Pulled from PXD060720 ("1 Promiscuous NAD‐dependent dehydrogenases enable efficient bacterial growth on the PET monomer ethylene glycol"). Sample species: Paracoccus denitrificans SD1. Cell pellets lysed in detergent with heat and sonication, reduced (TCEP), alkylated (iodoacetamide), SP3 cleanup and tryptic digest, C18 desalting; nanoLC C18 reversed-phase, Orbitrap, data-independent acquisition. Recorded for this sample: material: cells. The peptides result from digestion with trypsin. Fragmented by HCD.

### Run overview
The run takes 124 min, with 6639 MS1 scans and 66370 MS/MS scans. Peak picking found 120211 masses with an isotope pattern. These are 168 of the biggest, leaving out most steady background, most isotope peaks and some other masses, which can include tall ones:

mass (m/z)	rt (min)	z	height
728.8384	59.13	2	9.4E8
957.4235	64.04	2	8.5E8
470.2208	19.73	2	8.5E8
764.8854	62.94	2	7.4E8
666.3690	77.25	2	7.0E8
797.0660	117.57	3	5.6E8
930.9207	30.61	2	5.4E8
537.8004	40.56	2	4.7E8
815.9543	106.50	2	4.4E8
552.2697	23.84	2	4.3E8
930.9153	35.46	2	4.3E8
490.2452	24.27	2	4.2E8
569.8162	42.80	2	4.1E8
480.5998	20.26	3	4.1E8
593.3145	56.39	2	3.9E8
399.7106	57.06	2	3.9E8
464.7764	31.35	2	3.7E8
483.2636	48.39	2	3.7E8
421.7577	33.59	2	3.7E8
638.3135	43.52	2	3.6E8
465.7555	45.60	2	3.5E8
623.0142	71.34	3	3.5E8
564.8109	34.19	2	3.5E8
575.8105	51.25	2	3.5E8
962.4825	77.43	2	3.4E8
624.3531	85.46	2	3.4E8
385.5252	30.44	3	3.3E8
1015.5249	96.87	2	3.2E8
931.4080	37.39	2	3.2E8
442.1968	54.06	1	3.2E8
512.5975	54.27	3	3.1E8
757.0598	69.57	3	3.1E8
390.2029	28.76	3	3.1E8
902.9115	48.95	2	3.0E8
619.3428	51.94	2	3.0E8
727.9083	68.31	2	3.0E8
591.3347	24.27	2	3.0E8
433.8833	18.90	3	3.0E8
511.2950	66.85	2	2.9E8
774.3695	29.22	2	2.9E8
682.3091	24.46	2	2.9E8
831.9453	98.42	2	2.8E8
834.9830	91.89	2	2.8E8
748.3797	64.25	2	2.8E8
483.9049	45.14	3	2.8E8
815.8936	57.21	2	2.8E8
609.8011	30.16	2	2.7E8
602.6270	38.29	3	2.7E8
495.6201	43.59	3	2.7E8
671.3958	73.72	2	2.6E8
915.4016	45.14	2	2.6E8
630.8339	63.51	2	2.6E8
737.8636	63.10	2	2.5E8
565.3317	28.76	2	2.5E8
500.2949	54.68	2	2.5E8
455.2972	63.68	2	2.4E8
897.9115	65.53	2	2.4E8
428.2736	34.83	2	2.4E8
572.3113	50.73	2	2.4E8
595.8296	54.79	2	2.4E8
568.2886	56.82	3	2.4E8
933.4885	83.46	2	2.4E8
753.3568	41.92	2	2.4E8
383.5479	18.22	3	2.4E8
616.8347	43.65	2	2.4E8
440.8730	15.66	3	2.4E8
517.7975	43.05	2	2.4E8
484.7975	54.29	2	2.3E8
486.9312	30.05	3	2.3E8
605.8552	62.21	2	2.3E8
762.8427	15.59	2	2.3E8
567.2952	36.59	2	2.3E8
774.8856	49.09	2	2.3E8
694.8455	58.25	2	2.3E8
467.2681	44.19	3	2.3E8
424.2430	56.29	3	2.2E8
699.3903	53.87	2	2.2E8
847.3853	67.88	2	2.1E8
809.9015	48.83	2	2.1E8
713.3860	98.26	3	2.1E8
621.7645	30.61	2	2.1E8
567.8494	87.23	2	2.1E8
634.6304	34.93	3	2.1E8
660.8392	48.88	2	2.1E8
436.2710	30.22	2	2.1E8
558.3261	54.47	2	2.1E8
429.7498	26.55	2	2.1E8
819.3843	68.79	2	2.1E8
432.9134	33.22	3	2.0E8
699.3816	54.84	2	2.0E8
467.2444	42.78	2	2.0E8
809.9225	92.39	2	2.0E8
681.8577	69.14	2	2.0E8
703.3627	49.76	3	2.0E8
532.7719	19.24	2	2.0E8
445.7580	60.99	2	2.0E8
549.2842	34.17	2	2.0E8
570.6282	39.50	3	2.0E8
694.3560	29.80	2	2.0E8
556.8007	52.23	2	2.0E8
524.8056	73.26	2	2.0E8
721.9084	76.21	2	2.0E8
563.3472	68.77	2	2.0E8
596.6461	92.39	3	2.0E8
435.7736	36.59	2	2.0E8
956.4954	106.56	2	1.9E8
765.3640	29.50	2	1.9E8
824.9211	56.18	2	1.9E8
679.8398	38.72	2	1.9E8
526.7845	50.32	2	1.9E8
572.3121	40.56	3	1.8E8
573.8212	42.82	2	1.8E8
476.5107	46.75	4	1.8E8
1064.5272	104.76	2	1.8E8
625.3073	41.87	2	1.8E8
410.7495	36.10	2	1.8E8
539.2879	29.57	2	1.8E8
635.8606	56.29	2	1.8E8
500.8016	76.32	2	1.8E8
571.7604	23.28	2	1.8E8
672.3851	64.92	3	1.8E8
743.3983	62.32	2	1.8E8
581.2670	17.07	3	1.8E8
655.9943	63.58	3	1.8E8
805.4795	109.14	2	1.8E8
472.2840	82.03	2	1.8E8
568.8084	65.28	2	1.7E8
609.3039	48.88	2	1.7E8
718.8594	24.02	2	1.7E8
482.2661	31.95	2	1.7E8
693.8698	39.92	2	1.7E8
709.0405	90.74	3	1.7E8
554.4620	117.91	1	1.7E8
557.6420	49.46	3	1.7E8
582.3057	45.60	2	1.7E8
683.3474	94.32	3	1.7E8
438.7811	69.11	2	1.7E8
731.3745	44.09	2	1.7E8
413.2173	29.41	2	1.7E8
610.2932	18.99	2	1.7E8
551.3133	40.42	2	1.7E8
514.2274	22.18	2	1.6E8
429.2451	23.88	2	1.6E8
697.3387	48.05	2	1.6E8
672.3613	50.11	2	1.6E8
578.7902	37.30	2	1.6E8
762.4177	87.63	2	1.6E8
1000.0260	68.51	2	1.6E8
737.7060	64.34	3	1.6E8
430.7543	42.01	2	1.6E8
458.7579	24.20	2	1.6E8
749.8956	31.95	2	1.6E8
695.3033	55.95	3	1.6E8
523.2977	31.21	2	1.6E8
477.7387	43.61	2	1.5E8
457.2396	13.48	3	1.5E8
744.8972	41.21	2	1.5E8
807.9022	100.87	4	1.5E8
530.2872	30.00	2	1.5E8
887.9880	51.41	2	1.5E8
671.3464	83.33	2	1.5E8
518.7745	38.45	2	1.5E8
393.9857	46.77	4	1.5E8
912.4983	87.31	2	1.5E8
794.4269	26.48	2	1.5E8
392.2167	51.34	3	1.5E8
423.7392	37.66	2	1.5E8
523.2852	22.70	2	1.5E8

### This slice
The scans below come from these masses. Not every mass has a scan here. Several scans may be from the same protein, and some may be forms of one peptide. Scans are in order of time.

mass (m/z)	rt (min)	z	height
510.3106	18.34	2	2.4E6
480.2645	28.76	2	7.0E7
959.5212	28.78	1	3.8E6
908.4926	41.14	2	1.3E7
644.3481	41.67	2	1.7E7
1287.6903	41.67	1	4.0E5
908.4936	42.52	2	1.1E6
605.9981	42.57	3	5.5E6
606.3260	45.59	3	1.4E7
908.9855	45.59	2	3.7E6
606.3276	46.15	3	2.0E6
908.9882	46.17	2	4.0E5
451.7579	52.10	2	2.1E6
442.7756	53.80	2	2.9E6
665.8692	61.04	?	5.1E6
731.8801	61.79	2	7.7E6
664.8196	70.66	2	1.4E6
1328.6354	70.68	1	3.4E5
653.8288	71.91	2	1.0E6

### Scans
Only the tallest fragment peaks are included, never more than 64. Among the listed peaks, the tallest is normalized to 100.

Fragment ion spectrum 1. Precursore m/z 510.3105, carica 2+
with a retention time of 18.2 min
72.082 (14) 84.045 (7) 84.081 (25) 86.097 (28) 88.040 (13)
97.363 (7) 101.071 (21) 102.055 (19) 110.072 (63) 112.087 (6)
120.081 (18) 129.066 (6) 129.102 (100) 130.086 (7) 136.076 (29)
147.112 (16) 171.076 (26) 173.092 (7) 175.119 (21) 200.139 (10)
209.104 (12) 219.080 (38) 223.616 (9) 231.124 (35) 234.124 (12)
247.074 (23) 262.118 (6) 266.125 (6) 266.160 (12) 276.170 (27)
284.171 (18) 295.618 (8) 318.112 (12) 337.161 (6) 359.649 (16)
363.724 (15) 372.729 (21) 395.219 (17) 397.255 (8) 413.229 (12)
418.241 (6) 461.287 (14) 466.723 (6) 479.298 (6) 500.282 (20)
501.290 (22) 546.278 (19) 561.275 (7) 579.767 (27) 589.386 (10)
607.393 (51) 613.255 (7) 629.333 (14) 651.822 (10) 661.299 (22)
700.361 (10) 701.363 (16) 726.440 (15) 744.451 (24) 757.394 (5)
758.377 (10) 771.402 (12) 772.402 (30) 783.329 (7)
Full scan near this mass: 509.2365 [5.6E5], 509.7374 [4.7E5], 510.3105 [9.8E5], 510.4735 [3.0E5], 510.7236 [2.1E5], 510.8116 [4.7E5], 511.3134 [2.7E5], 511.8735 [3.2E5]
Labelled peaks: 84.081 [K-17 immonium] | 86.097 [L/I immonium] | 110.072 [H immonium] | 120.081 [F immonium] | 129.102 [y1-18] | 130.086 [y1-17] | 147.112 [y1] | 266.160 [y2-18] | 276.170 [b2] | 284.171 [y2] | 372.729 [y6(2+)] | 395.219 [b3-18] | 397.255 [y3] | 413.229 [b3] | 461.287 [internal HPLL] | 607.393 [y5] | 744.451 [y6]
ID: FKHPLLHK
Confidence: 0.99
Another precursor seems to contribute: GAHAHEDYPERDDANWR (4+, m/z 510.47): 129.066 [b2] | 175.119 [y1] | 266.125 [b3] | 337.161 [b4] | 546.278 [y4] | 661.299 [y5]

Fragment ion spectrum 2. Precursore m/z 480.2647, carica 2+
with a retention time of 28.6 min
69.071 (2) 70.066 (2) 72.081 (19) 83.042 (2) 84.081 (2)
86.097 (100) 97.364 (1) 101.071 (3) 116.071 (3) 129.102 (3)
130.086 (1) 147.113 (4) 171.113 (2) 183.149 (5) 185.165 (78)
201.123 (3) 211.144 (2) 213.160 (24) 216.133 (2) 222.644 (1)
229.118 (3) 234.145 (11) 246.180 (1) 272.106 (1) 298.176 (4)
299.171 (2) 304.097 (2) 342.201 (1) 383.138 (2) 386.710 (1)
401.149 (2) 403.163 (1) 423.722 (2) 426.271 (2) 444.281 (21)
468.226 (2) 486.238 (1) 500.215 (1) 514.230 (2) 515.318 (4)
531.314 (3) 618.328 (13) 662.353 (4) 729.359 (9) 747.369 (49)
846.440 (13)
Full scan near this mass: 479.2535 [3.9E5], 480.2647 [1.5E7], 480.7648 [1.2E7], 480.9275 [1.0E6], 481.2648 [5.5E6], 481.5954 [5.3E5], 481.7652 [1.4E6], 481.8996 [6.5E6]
Labelled peaks: 70.066 [P immonium] | 72.081 [V immonium] | 84.081 [K-17 immonium] | 86.097 [L/I immonium] | 129.102 [y1-18] | 130.086 [y1-17] | 147.113 [y1] | 183.149 [internal PI-28] | 185.165 [a2] | 201.123 [internal IS] | 211.144 [internal PI] | 213.160 [b2] | 216.133 [y2-18] | 222.644 [y4(2+)] | 229.118 [internal VE] | 234.145 [y2] | 272.106 [internal CAP] | 298.176 [internal PIS] | 304.097 [internal ECA] | 342.201 [b3] | 401.149 [internal ECAP] | 403.163 [internal VECA] | 423.722 [y8(2+)] | 426.271 [y4-18] | 444.281 [y4] | 515.318 [y5] | 618.328 [y6] | 729.359 [y7-18] | 747.369 [y7] | 846.440 [y8]
ID: IVECAPISK
Confidence: 0.90

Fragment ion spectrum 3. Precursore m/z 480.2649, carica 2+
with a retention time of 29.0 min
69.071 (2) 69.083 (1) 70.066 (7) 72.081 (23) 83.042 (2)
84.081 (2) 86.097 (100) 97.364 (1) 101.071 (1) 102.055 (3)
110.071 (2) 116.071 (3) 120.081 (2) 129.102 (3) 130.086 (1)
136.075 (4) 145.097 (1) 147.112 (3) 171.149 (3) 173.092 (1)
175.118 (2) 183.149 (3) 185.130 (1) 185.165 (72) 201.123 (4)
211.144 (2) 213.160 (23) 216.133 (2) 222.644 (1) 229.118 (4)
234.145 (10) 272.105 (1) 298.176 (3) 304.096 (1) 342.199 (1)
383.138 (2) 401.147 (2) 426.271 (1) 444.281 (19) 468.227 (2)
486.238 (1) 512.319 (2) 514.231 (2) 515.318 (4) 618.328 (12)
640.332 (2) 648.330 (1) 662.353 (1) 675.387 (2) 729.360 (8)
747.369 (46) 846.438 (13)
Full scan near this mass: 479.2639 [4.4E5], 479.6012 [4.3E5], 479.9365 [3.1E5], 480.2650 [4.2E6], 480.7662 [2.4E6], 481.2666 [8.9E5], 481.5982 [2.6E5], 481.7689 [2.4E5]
Same precursor as scan 2 and at about the same time. The peaks in common include that scan's y1, y2, y4, y4(2+), y5, y6, y7 and y8.
Labelled peaks: 70.066 [P immonium] | 72.081 [V immonium] | 84.081 [K-17 immonium] | 86.097 [L/I immonium] | 102.055 [E immonium] | 129.102 [y1-18] | 130.086 [y1-17] | 147.112 [y1] | 183.149 [internal PI-28] | 185.165 [a2] | 201.123 [internal IS] | 211.144 [internal PI] | 213.160 [b2] | 216.133 [y2-18] | 222.644 [y4(2+)] | 229.118 [internal VE] | 234.145 [y2] | 272.105 [internal CAP] | 298.176 [internal PIS] | 304.096 [internal ECA] | 342.199 [b3] | 401.147 [internal ECAP] | 426.271 [y4-18] | 444.281 [y4] | 515.318 [y5] | 618.328 [y6] | 729.360 [y7-18] | 747.369 [y7] | 846.438 [y8]
ID: IVECAPISK
Confidence: 0.90

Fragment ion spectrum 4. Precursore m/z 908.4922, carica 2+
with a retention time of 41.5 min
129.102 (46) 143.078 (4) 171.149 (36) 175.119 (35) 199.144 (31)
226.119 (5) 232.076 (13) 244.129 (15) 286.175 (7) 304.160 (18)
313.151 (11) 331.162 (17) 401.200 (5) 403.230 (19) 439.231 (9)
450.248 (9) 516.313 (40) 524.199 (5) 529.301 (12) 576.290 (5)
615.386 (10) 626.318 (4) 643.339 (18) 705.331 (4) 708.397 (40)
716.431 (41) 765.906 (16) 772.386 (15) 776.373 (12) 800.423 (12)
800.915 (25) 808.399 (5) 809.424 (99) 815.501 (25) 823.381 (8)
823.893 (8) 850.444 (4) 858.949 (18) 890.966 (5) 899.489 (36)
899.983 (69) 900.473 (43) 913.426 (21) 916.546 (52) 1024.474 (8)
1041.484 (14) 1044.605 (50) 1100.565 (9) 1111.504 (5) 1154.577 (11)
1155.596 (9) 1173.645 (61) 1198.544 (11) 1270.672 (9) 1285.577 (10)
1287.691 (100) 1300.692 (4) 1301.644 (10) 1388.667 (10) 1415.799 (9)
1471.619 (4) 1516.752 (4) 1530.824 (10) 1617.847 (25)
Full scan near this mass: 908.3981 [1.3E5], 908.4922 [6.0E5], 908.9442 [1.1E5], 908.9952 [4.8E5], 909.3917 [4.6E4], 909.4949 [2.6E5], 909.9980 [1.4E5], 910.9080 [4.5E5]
Labelled peaks: 171.149 [a2] | 175.119 [y1] | 199.144 [b2] | 244.129 [internal DK] | 286.175 [b3] | 304.160 [y2] | 313.151 [internal SDK-18] | 331.162 [internal SDK] | 401.200 [b4] | 403.230 [y3] | 516.313 [y4] | 529.301 [b5] | 615.386 [y5] | 626.318 [b6-17] | 643.339 [b6] | 708.397 [y12(2+)] | 716.431 [y6] | 765.906 [y13(2+)] | 772.386 [b7] | 800.423 [y14-18(2+)] | 800.915 [y14-17(2+)] | 809.424 [y14(2+)] | 815.501 [y7] | 850.444 [y15-17(2+)] | 858.949 [y15(2+)] | 899.489 [prec-18(2+)] | 899.983 [prec-17(2+)] | 916.546 [y8] | 1044.605 [y9] | 1100.565 [b10] | 1173.645 [y10] | 1270.672 [y11-17] | 1287.691 [y11] | 1300.692 [b12] | 1415.799 [y12] | 1530.824 [y13] | 1617.847 [y14]
ID: VVSDKNEQTVTVLVER
Confidence: 0.99

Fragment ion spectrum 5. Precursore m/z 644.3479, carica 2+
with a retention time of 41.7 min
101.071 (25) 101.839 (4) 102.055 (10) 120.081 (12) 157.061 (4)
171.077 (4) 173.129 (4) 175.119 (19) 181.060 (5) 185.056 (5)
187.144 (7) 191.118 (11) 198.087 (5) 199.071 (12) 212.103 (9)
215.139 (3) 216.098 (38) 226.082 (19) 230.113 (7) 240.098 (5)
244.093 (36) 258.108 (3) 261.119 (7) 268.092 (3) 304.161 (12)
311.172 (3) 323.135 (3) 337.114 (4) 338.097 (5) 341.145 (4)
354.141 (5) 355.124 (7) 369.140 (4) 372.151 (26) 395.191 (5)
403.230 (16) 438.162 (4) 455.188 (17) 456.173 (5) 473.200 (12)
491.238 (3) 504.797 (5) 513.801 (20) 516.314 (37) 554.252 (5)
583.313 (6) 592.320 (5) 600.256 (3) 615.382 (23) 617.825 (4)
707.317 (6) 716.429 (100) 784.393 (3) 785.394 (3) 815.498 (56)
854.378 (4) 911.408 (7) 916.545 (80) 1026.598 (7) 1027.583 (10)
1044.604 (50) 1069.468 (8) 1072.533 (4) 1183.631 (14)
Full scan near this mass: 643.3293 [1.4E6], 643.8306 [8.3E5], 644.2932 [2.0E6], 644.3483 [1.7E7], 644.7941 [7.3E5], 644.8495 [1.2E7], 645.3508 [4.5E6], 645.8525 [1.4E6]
Relative to scan 4, the neutral mass is about 528.29 Da lighter. Recurring here: that scan's y2, y3, y4, y5, y6, y7, y8 and y9. Moved by the same mass: that scan's b7 to 244.093 (b2 here).
Labelled peaks: 101.071 [Q immonium] | 102.055 [E immonium] | 175.119 [y1] | 212.103 [internal QT-18] | 216.098 [a2] | 226.082 [b2-18] | 230.113 [internal QT] | 240.098 [internal EQ-18] | 244.093 [b2] | 258.108 [internal EQ] | 304.161 [y2] | 354.141 [b3-18] | 355.124 [b3-17] | 372.151 [b3] | 403.230 [y3] | 455.188 [b4-18] | 456.173 [b4-17] | 473.200 [b4] | 513.801 [y9-18(2+)] | 516.314 [y4] | 554.252 [b5-18] | 615.382 [y5] | 716.429 [y6] | 815.498 [y7] | 916.545 [y8] | 1026.598 [y9-18] | 1027.583 [y9-17] | 1044.604 [y9]
ID: NEQTVTVLVER
Confidence: 0.99

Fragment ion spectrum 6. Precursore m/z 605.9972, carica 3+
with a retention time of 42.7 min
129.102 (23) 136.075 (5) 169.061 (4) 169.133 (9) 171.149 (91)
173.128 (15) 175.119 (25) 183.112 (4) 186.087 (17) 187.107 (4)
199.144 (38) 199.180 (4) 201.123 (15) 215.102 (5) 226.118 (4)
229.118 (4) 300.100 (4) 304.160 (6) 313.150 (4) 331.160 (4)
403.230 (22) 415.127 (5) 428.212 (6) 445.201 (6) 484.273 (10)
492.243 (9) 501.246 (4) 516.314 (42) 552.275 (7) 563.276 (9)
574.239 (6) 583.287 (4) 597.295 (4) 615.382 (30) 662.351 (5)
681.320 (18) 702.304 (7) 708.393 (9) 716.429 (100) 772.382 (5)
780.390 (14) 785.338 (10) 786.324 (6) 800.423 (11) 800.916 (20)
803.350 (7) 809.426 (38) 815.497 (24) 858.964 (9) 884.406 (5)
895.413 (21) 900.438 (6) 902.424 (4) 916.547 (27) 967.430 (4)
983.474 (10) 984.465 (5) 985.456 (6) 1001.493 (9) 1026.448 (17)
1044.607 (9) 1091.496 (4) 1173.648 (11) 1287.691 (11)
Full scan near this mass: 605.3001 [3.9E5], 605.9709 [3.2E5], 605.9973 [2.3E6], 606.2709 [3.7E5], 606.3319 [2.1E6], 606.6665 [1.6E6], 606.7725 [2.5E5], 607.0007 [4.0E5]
Same neutral mass as scan 4, at another charge. Recurring here: that scan's y7, y8, y9, y10, y11, y12(2+), y14(2+) and y15(2+).
Labelled peaks: 171.149 [a2] | 173.128 [internal TV-28] | 175.119 [y1] | 183.112 [internal TV-18] | 187.107 [internal VS] | 199.144 [b2] | 201.123 [internal TV] | 229.118 [internal VE] | 304.160 [y2] | 313.150 [internal SDK-18] | 331.160 [internal SDK] | 403.230 [y3] | 445.201 [internal SDKN] | 492.243 [b9-18(2+)] | 501.246 [b9(2+)] | 516.314 [y4] | 615.382 [y5] | 708.393 [y12(2+)] | 716.429 [y6] | 772.382 [b7] | 800.423 [y14-18(2+)] | 800.916 [y14-17(2+)] | 809.426 [y14(2+)] | 815.497 [y7] | 858.964 [y15(2+)] | 900.438 [b8] | 916.547 [y8] | 983.474 [b9-18] | 984.465 [b9-17] | 1001.493 [b9] | 1044.607 [y9] | 1173.648 [y10] | 1287.691 [y11]
ID: VVSDKNEQTVTVLVER
Confidence: 0.99

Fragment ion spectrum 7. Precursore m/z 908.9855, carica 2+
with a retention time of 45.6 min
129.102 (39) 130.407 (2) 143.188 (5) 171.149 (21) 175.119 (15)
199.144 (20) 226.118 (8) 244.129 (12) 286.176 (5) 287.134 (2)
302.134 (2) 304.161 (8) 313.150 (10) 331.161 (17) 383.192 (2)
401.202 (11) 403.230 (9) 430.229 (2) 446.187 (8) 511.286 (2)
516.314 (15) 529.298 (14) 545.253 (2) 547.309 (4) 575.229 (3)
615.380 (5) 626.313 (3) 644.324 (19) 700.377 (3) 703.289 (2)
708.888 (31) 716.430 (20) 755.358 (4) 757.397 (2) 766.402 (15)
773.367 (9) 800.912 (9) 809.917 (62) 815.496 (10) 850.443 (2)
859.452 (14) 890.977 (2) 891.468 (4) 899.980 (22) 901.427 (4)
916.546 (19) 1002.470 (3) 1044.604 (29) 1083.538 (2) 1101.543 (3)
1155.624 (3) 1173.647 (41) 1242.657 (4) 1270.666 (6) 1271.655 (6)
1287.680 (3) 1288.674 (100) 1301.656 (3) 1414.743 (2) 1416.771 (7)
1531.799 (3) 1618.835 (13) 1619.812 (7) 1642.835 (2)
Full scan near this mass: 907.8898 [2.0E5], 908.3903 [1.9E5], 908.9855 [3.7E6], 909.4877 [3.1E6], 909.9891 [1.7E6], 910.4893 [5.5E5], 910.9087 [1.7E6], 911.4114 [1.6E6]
Against scan 4, this peptide measures about 0.99 Da heavier. Recurring here: scan 4's y3, y4, y5, y6, y7, y8, y9 and y10. Moved by the same mass: scan 4's b6 to 644.324, b7 to 773.367, b10 to 1101.543, b12 to 1301.656, y11 to 1288.674.
Labelled peaks: 171.149 [a2] | 175.119 [y1] | 199.144 [b2] | 244.129 [internal DK] | 286.176 [b3] | 287.134 [y2-17] | 302.134 [internal VSD] | 304.161 [y2] | 313.150 [internal SDK-18] | 331.161 [internal SDK] | 383.192 [b4-18] | 401.202 [b4] | 403.230 [y3] | 430.229 [internal VSDK] | 446.187 [internal SDKN(+0.98)] | 511.286 [b5-18] | 516.314 [y4] | 529.298 [b5] | 615.380 [y5] | 626.313 [b6-18] | 644.324 [b6] | 700.377 [y12-17(2+)] | 708.888 [y12(2+)] | 716.430 [y6] | 755.358 [b7-18] | 766.402 [y13(2+)] | 773.367 [b7] | 800.912 [y14-18(2+)] | 809.917 [y14(2+)] | 815.496 [y7] | 850.443 [y15-18(2+)] | 859.452 [y15(2+)] | 899.980 [prec-18(2+)] | 901.427 [b8] | 916.546 [y8] | 1002.470 [b9] | 1044.604 [y9] | 1083.538 [b10-18] | 1101.543 [b10] | 1173.647 [y10] | 1270.666 [y11-18] | 1271.655 [y11-17] | 1288.674 [y11] | 1301.656 [b12] | 1414.743 [b13] | 1416.771 [y12] | 1531.799 [y13] | 1618.835 [y14]
ID: VVSDKN(+0.98)EQTVTVLVER
Confidence: 0.99

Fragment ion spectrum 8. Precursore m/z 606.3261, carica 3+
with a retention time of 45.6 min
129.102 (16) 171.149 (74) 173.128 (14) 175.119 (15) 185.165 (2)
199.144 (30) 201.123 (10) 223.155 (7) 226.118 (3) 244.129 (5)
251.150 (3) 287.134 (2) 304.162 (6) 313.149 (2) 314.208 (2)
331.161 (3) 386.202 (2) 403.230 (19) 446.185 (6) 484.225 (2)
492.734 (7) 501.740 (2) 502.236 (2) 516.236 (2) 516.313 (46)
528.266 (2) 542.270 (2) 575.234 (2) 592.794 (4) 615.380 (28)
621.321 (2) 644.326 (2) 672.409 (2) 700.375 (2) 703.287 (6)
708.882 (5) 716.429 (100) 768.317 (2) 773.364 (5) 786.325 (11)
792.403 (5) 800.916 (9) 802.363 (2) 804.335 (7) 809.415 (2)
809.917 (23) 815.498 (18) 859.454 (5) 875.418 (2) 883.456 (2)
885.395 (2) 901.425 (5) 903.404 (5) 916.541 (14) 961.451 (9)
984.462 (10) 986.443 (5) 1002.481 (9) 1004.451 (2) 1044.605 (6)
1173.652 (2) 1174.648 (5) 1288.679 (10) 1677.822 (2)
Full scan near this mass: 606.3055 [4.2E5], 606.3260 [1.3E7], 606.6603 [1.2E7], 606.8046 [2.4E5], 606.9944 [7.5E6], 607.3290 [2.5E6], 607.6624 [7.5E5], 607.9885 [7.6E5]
The same neutral mass as scan 7, at another charge and at about the same time. Shared peaks include that scan's y7, y8, y9, y10, y11, y12(2+), y14(2+) and y15(2+).
Labelled peaks: 171.149 [a2] | 173.128 [internal TV-28] | 175.119 [y1] | 199.144 [b2] | 201.123 [internal TV] | 244.129 [internal DK] | 287.134 [y2-17] | 304.162 [y2] | 313.149 [internal SDK-18] | 314.208 [internal TVL] | 331.161 [internal SDK] | 386.202 [y3-17] | 403.230 [y3] | 446.185 [internal SDKN(+0.98)] | 492.734 [b9-18(2+)] | 501.740 [b9(2+)] | 516.313 [y4] | 542.270 [b10-18(2+)] | 592.794 [b11-18(2+)] | 615.380 [y5] | 644.326 [b6] | 700.375 [y12-17(2+)] | 708.882 [y12(2+)] | 716.429 [y6] | 773.364 [b7] | 800.916 [y14-18(2+)] | 809.917 [y14(2+)] | 815.498 [y7] | 859.454 [y15(2+)] | 901.425 [b8] | 916.541 [y8] | 984.462 [b9-18] | 1002.481 [b9] | 1044.605 [y9] | 1173.652 [y10] | 1288.679 [y11]
ID: VVSDKN(+0.98)EQTVTVLVER
Confidence: 0.99

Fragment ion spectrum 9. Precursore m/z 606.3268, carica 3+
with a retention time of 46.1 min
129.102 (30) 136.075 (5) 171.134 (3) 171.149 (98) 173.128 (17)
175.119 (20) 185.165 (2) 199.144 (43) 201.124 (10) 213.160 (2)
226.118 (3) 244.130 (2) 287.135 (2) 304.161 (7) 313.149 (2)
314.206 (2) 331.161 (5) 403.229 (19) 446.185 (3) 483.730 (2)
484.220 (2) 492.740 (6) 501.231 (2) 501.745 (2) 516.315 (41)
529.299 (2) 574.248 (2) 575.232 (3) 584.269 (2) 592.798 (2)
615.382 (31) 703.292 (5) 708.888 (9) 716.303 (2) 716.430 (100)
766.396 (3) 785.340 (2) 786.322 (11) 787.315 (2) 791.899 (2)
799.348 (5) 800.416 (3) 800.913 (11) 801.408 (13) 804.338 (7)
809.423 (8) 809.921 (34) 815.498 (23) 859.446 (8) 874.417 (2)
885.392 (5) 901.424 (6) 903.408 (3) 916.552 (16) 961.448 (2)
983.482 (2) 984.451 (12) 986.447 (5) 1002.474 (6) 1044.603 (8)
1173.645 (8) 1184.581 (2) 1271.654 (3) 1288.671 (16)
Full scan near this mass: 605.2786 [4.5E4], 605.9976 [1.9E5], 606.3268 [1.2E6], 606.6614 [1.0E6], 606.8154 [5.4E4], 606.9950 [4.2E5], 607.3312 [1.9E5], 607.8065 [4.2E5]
Same precursor as scan 8. The peaks in common include scan 8's y7, y8, y9, y10, y11, y12(2+), y14(2+) and y15(2+).
Labelled peaks: 171.149 [a2] | 173.128 [internal TV-28] | 175.119 [y1] | 185.165 [internal VL-28] | 199.144 [b2] | 201.124 [internal TV] | 213.160 [internal VL] | 244.130 [internal DK] | 287.135 [y2-17] | 304.161 [y2] | 313.149 [internal SDK-18] | 314.206 [internal TVL] | 331.161 [internal SDK] | 403.229 [y3] | 446.185 [internal SDKN(+0.98)] | 492.740 [b9-18(2+)] | 501.231 [internal KN(+0.98)EQ] | 501.745 [b9(2+)] | 516.315 [y4] | 529.299 [b5] | 592.798 [b11-18(2+)] | 615.382 [y5] | 708.888 [y12(2+)] | 716.430 [y6] | 766.396 [y13(2+)] | 800.913 [y14-18(2+)] | 801.408 [y14-17(2+)] | 809.921 [y14(2+)] | 815.498 [y7] | 859.446 [y15(2+)] | 901.424 [b8] | 916.552 [y8] | 1002.474 [b9] | 1044.603 [y9] | 1173.645 [y10] | 1184.581 [b11-18] | 1271.654 [y11-17] | 1288.671 [y11]
ID: VVSDKN(+0.98)EQTVTVLVER
Confidence: 0.99

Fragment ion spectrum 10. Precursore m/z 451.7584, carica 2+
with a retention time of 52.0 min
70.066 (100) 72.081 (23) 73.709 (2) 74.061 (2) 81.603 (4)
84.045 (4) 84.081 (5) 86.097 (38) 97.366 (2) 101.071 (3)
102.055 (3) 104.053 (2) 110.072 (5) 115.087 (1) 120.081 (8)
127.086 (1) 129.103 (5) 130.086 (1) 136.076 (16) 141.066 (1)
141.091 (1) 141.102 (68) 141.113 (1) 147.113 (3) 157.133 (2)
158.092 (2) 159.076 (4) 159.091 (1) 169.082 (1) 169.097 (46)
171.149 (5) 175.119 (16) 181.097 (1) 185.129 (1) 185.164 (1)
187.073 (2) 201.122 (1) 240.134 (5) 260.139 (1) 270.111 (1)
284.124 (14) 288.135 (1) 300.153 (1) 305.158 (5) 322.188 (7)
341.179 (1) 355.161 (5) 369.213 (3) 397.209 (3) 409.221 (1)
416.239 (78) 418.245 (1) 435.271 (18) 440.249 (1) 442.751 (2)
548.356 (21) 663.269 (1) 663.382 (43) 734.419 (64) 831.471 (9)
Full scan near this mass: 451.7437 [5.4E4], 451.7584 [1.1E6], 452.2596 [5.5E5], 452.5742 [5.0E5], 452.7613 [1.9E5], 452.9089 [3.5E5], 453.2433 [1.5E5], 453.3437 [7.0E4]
Labelled peaks: 70.066 [P immonium] | 86.097 [L/I immonium] | 120.081 [F immonium] | 141.102 [a2] | 158.092 [y1-17] | 159.076 [internal AD-28] | 169.097 [b2] | 175.119 [y1] | 187.073 [internal AD] | 240.134 [b3] | 284.124 [internal PAD] | 300.153 [internal ADI] | 305.158 [y2-17] | 322.188 [y2] | 355.161 [b4] | 397.209 [internal PADI] | 416.239 [y7(2+)] | 418.245 [y3-17] | 435.271 [y3] | 442.751 [prec-18(2+)] | 548.356 [y4] | 663.382 [y5] | 734.419 [y6] | 831.471 [y7]
ID: APADIIFR
Confidence: 0.99

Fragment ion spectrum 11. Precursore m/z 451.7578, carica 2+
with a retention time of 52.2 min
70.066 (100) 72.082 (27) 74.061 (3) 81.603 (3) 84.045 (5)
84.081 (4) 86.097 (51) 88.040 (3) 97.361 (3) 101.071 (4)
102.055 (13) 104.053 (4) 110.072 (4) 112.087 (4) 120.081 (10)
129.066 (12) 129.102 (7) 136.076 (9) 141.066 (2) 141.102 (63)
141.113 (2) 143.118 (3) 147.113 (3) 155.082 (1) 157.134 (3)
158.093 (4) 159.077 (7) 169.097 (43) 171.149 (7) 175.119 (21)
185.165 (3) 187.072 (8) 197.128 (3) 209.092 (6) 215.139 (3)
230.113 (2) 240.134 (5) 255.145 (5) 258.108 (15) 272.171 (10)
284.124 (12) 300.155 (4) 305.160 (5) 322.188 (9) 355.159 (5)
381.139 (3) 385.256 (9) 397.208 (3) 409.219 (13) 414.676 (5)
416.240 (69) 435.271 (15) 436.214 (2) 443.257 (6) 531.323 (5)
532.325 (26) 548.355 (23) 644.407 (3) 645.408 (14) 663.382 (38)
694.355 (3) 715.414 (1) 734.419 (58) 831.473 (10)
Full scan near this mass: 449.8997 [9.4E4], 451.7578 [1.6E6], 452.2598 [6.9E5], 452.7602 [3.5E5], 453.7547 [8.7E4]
Same precursor as scan 10 and at about the same time. The peaks in common include scan 10's y1, y2, y3, y4, y5, y6, y7 and y7(2+).
Labelled peaks: 70.066 [P immonium] | 86.097 [L/I immonium] | 88.040 [D immonium] | 112.087 [R-17 immonium] | 120.081 [F immonium] | 141.102 [a2] | 158.093 [y1-17] | 159.077 [internal AD-28] | 169.097 [b2] | 175.119 [y1] | 187.072 [internal AD] | 240.134 [b3] | 284.124 [internal PAD] | 300.155 [internal ADI] | 305.160 [y2-17] | 322.188 [y2] | 355.159 [b4] | 397.208 [internal PADI] | 416.240 [y7(2+)] | 435.271 [y3] | 531.323 [y4-17] | 548.355 [y4] | 663.382 [y5] | 734.419 [y6] | 831.473 [y7]
ID: APADIIFR
Confidence: 0.99

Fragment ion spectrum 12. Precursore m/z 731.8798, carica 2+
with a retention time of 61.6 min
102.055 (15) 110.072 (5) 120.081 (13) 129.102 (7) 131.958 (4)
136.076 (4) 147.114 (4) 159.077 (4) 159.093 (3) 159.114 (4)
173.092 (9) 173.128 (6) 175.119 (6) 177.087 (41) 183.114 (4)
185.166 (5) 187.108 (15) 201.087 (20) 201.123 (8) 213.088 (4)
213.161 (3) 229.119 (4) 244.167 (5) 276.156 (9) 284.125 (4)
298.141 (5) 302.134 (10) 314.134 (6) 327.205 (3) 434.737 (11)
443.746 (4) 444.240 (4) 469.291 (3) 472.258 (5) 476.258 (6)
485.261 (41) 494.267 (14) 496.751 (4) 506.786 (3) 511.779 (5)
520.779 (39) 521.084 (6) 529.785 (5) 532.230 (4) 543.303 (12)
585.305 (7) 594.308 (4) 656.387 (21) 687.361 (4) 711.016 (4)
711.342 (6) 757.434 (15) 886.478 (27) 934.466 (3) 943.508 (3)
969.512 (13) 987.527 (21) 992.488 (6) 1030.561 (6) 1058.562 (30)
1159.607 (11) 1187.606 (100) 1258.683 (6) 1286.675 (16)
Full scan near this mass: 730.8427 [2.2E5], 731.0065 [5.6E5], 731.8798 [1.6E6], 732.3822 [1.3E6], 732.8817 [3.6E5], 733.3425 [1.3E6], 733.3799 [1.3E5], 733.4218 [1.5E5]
Labelled peaks: 102.055 [E immonium] | 159.077 [y2-18] | 159.093 [W immonium] | 159.114 [internal VS-28] | 173.092 [internal TA] | 173.128 [internal TV-28] | 177.087 [y2] | 183.114 [internal TV-18] | 185.166 [internal VL-28] | 187.108 [internal VS] | 201.087 [internal AE] | 201.123 [internal TV] | 213.161 [internal VL] | 229.119 [internal EV] | 276.156 [y3] | 284.125 [internal ETA-18] | 302.134 [internal ETA] | 434.737 [b7-18(2+)] | 443.746 [b7(2+)] | 444.240 [b3] | 485.261 [b8-18(2+)] | 494.267 [b8(2+)] | 520.779 [b9-18(2+)] | 529.785 [b9(2+)] | 543.303 [b4] | 585.305 [b10-18(2+)] | 594.308 [b10(2+)] | 656.387 [b5] | 687.361 [b12(2+)] | 757.434 [b6] | 886.478 [b7] | 969.512 [b8-18] | 987.527 [b8] | 1030.561 [a9] | 1058.562 [b9] | 1159.607 [a10] | 1187.606 [b10] | 1258.683 [a11] | 1286.675 [b11]
ID: RWTVLTETAEVSA
Confidence: 0.99

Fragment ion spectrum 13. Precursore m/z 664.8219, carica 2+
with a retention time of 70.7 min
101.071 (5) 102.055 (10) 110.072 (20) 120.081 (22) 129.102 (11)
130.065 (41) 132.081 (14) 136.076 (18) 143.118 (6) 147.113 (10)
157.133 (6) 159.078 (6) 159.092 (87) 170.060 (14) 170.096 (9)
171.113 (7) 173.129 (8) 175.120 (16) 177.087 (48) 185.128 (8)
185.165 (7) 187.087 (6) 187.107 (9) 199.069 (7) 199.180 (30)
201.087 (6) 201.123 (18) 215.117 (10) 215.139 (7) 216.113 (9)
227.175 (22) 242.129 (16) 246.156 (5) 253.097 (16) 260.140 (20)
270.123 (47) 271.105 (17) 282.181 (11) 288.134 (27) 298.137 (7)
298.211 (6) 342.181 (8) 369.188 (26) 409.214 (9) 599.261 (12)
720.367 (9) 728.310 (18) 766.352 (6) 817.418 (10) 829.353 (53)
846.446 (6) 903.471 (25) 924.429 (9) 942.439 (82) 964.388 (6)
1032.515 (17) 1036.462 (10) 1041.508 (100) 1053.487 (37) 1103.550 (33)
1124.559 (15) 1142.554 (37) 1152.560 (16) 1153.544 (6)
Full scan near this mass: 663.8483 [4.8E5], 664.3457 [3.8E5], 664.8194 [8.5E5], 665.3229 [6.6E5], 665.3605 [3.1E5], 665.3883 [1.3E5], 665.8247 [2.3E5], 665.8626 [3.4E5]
Compared with scan 12, the neutral mass is about 134.12 Da lighter. Recurring here: scan 12's y2. Moved by the same mass: that scan's b10 to 1053.487 (b9 here), b11 to 1152.560 (b10 here).
Labelled peaks: 102.055 [E immonium] | 159.078 [y2-18] | 159.092 [W immonium] | 173.129 [internal TV-28] | 177.087 [y2] | 187.107 [internal VS] | 201.123 [internal TV] | 215.139 [internal LT] | 260.140 [a2] | 270.123 [b2-18] | 288.134 [b2] | 369.188 [b3-18] | 599.261 [y6] | 728.310 [y7] | 829.353 [y8] | 924.429 [y9-18] | 942.439 [y9] | 1041.508 [y10] | 1053.487 [b9] | 1124.559 [a10] | 1142.554 [y11] | 1152.560 [b10]
ID: WTVLTETAEVSA with a sodium ion in place of a proton (+21.982 Da) (unlocalised)
Confidence: 0.90

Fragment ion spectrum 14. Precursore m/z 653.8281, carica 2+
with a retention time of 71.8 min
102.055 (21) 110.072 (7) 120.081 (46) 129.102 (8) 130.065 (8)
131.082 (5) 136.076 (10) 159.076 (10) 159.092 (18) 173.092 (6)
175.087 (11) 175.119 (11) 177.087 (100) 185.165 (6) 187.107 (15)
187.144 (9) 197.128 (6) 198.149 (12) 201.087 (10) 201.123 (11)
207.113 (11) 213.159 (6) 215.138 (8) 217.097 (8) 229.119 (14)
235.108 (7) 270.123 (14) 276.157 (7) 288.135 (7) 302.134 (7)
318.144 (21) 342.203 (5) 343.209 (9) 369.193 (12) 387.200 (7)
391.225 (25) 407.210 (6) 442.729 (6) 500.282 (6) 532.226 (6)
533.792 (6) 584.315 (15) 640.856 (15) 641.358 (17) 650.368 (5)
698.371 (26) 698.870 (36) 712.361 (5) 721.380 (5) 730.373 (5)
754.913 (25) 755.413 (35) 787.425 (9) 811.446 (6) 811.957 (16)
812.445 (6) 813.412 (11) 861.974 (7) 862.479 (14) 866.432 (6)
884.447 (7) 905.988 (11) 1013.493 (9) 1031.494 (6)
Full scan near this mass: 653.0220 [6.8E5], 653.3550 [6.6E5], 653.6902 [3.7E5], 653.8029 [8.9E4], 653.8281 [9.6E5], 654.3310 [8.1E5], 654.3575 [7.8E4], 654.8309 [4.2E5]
Compared with scan 13, the neutral mass is about 21.99 Da lighter. Shared peaks include that scan's b2 and y2. Moved by the same mass: scan 13's b9 to 1031.494.
Labelled peaks: 102.055 [E immonium] | 159.076 [y2-18] | 159.092 [W immonium] | 177.087 [y2] | 270.123 [b2-18] | 276.157 [y3] | 288.135 [b2] | 302.134 [internal ETA] | 369.193 [b3-18] | 387.200 [b3] | 500.282 [b4] | 712.361 [b6-18] | 730.373 [b6] | 813.412 [b7-18] | 884.447 [b8-18] | 1013.493 [b9-18] | 1031.494 [b9]
ID: WTVLTETAEVSA
Confidence: 0.99

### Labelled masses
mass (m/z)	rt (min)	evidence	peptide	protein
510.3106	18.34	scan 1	FKHPLLHK	rpsQ
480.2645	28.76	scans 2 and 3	IVECAPISK	rpsQ
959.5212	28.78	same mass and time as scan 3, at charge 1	IVECAPISK	rpsQ
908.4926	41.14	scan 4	VVSDKNEQTVTVLVER	rpsQ
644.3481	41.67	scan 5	NEQTVTVLVER	rpsQ
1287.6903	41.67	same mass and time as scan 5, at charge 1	NEQTVTVLVER	rpsQ
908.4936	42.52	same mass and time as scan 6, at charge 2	VVSDKNEQTVTVLVER	rpsQ
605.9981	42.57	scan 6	VVSDKNEQTVTVLVER	rpsQ
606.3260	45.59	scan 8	VVSDKN(+0.98)EQTVTVLVER	rpsQ
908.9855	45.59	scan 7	VVSDKN(+0.98)EQTVTVLVER	rpsQ
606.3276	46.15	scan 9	VVSDKN(+0.98)EQTVTVLVER	rpsQ
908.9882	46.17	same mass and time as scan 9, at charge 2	VVSDKN(+0.98)EQTVTVLVER	rpsQ
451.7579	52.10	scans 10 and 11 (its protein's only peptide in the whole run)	APADIIFR	Ferredoxin (A1B5X1) (rests on one peptide)
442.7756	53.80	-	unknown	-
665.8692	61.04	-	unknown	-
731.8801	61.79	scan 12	RWTVLTETAEVSA	rpsQ
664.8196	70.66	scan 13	WTVLTETAEVSA with a sodium ion in place of a proton (+21.982 Da); the site is not settled	rpsQ
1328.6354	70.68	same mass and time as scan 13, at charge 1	WTVLTETAEVSA + a sodium ion in place of a proton (+21.982 Da) (site open)	rpsQ
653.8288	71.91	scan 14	WTVLTETAEVSA	rpsQ

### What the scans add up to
- Scans 1, 2, 3, 4, 5, 6, 7, 8, 9, 12, 13 and 14: 6 peptides of Small ribosomal subunit protein uS17 (rpsQ, A1B036). These scans cover residues 10-25, 27-34, 59-67 and 70-82 of its 82 residues.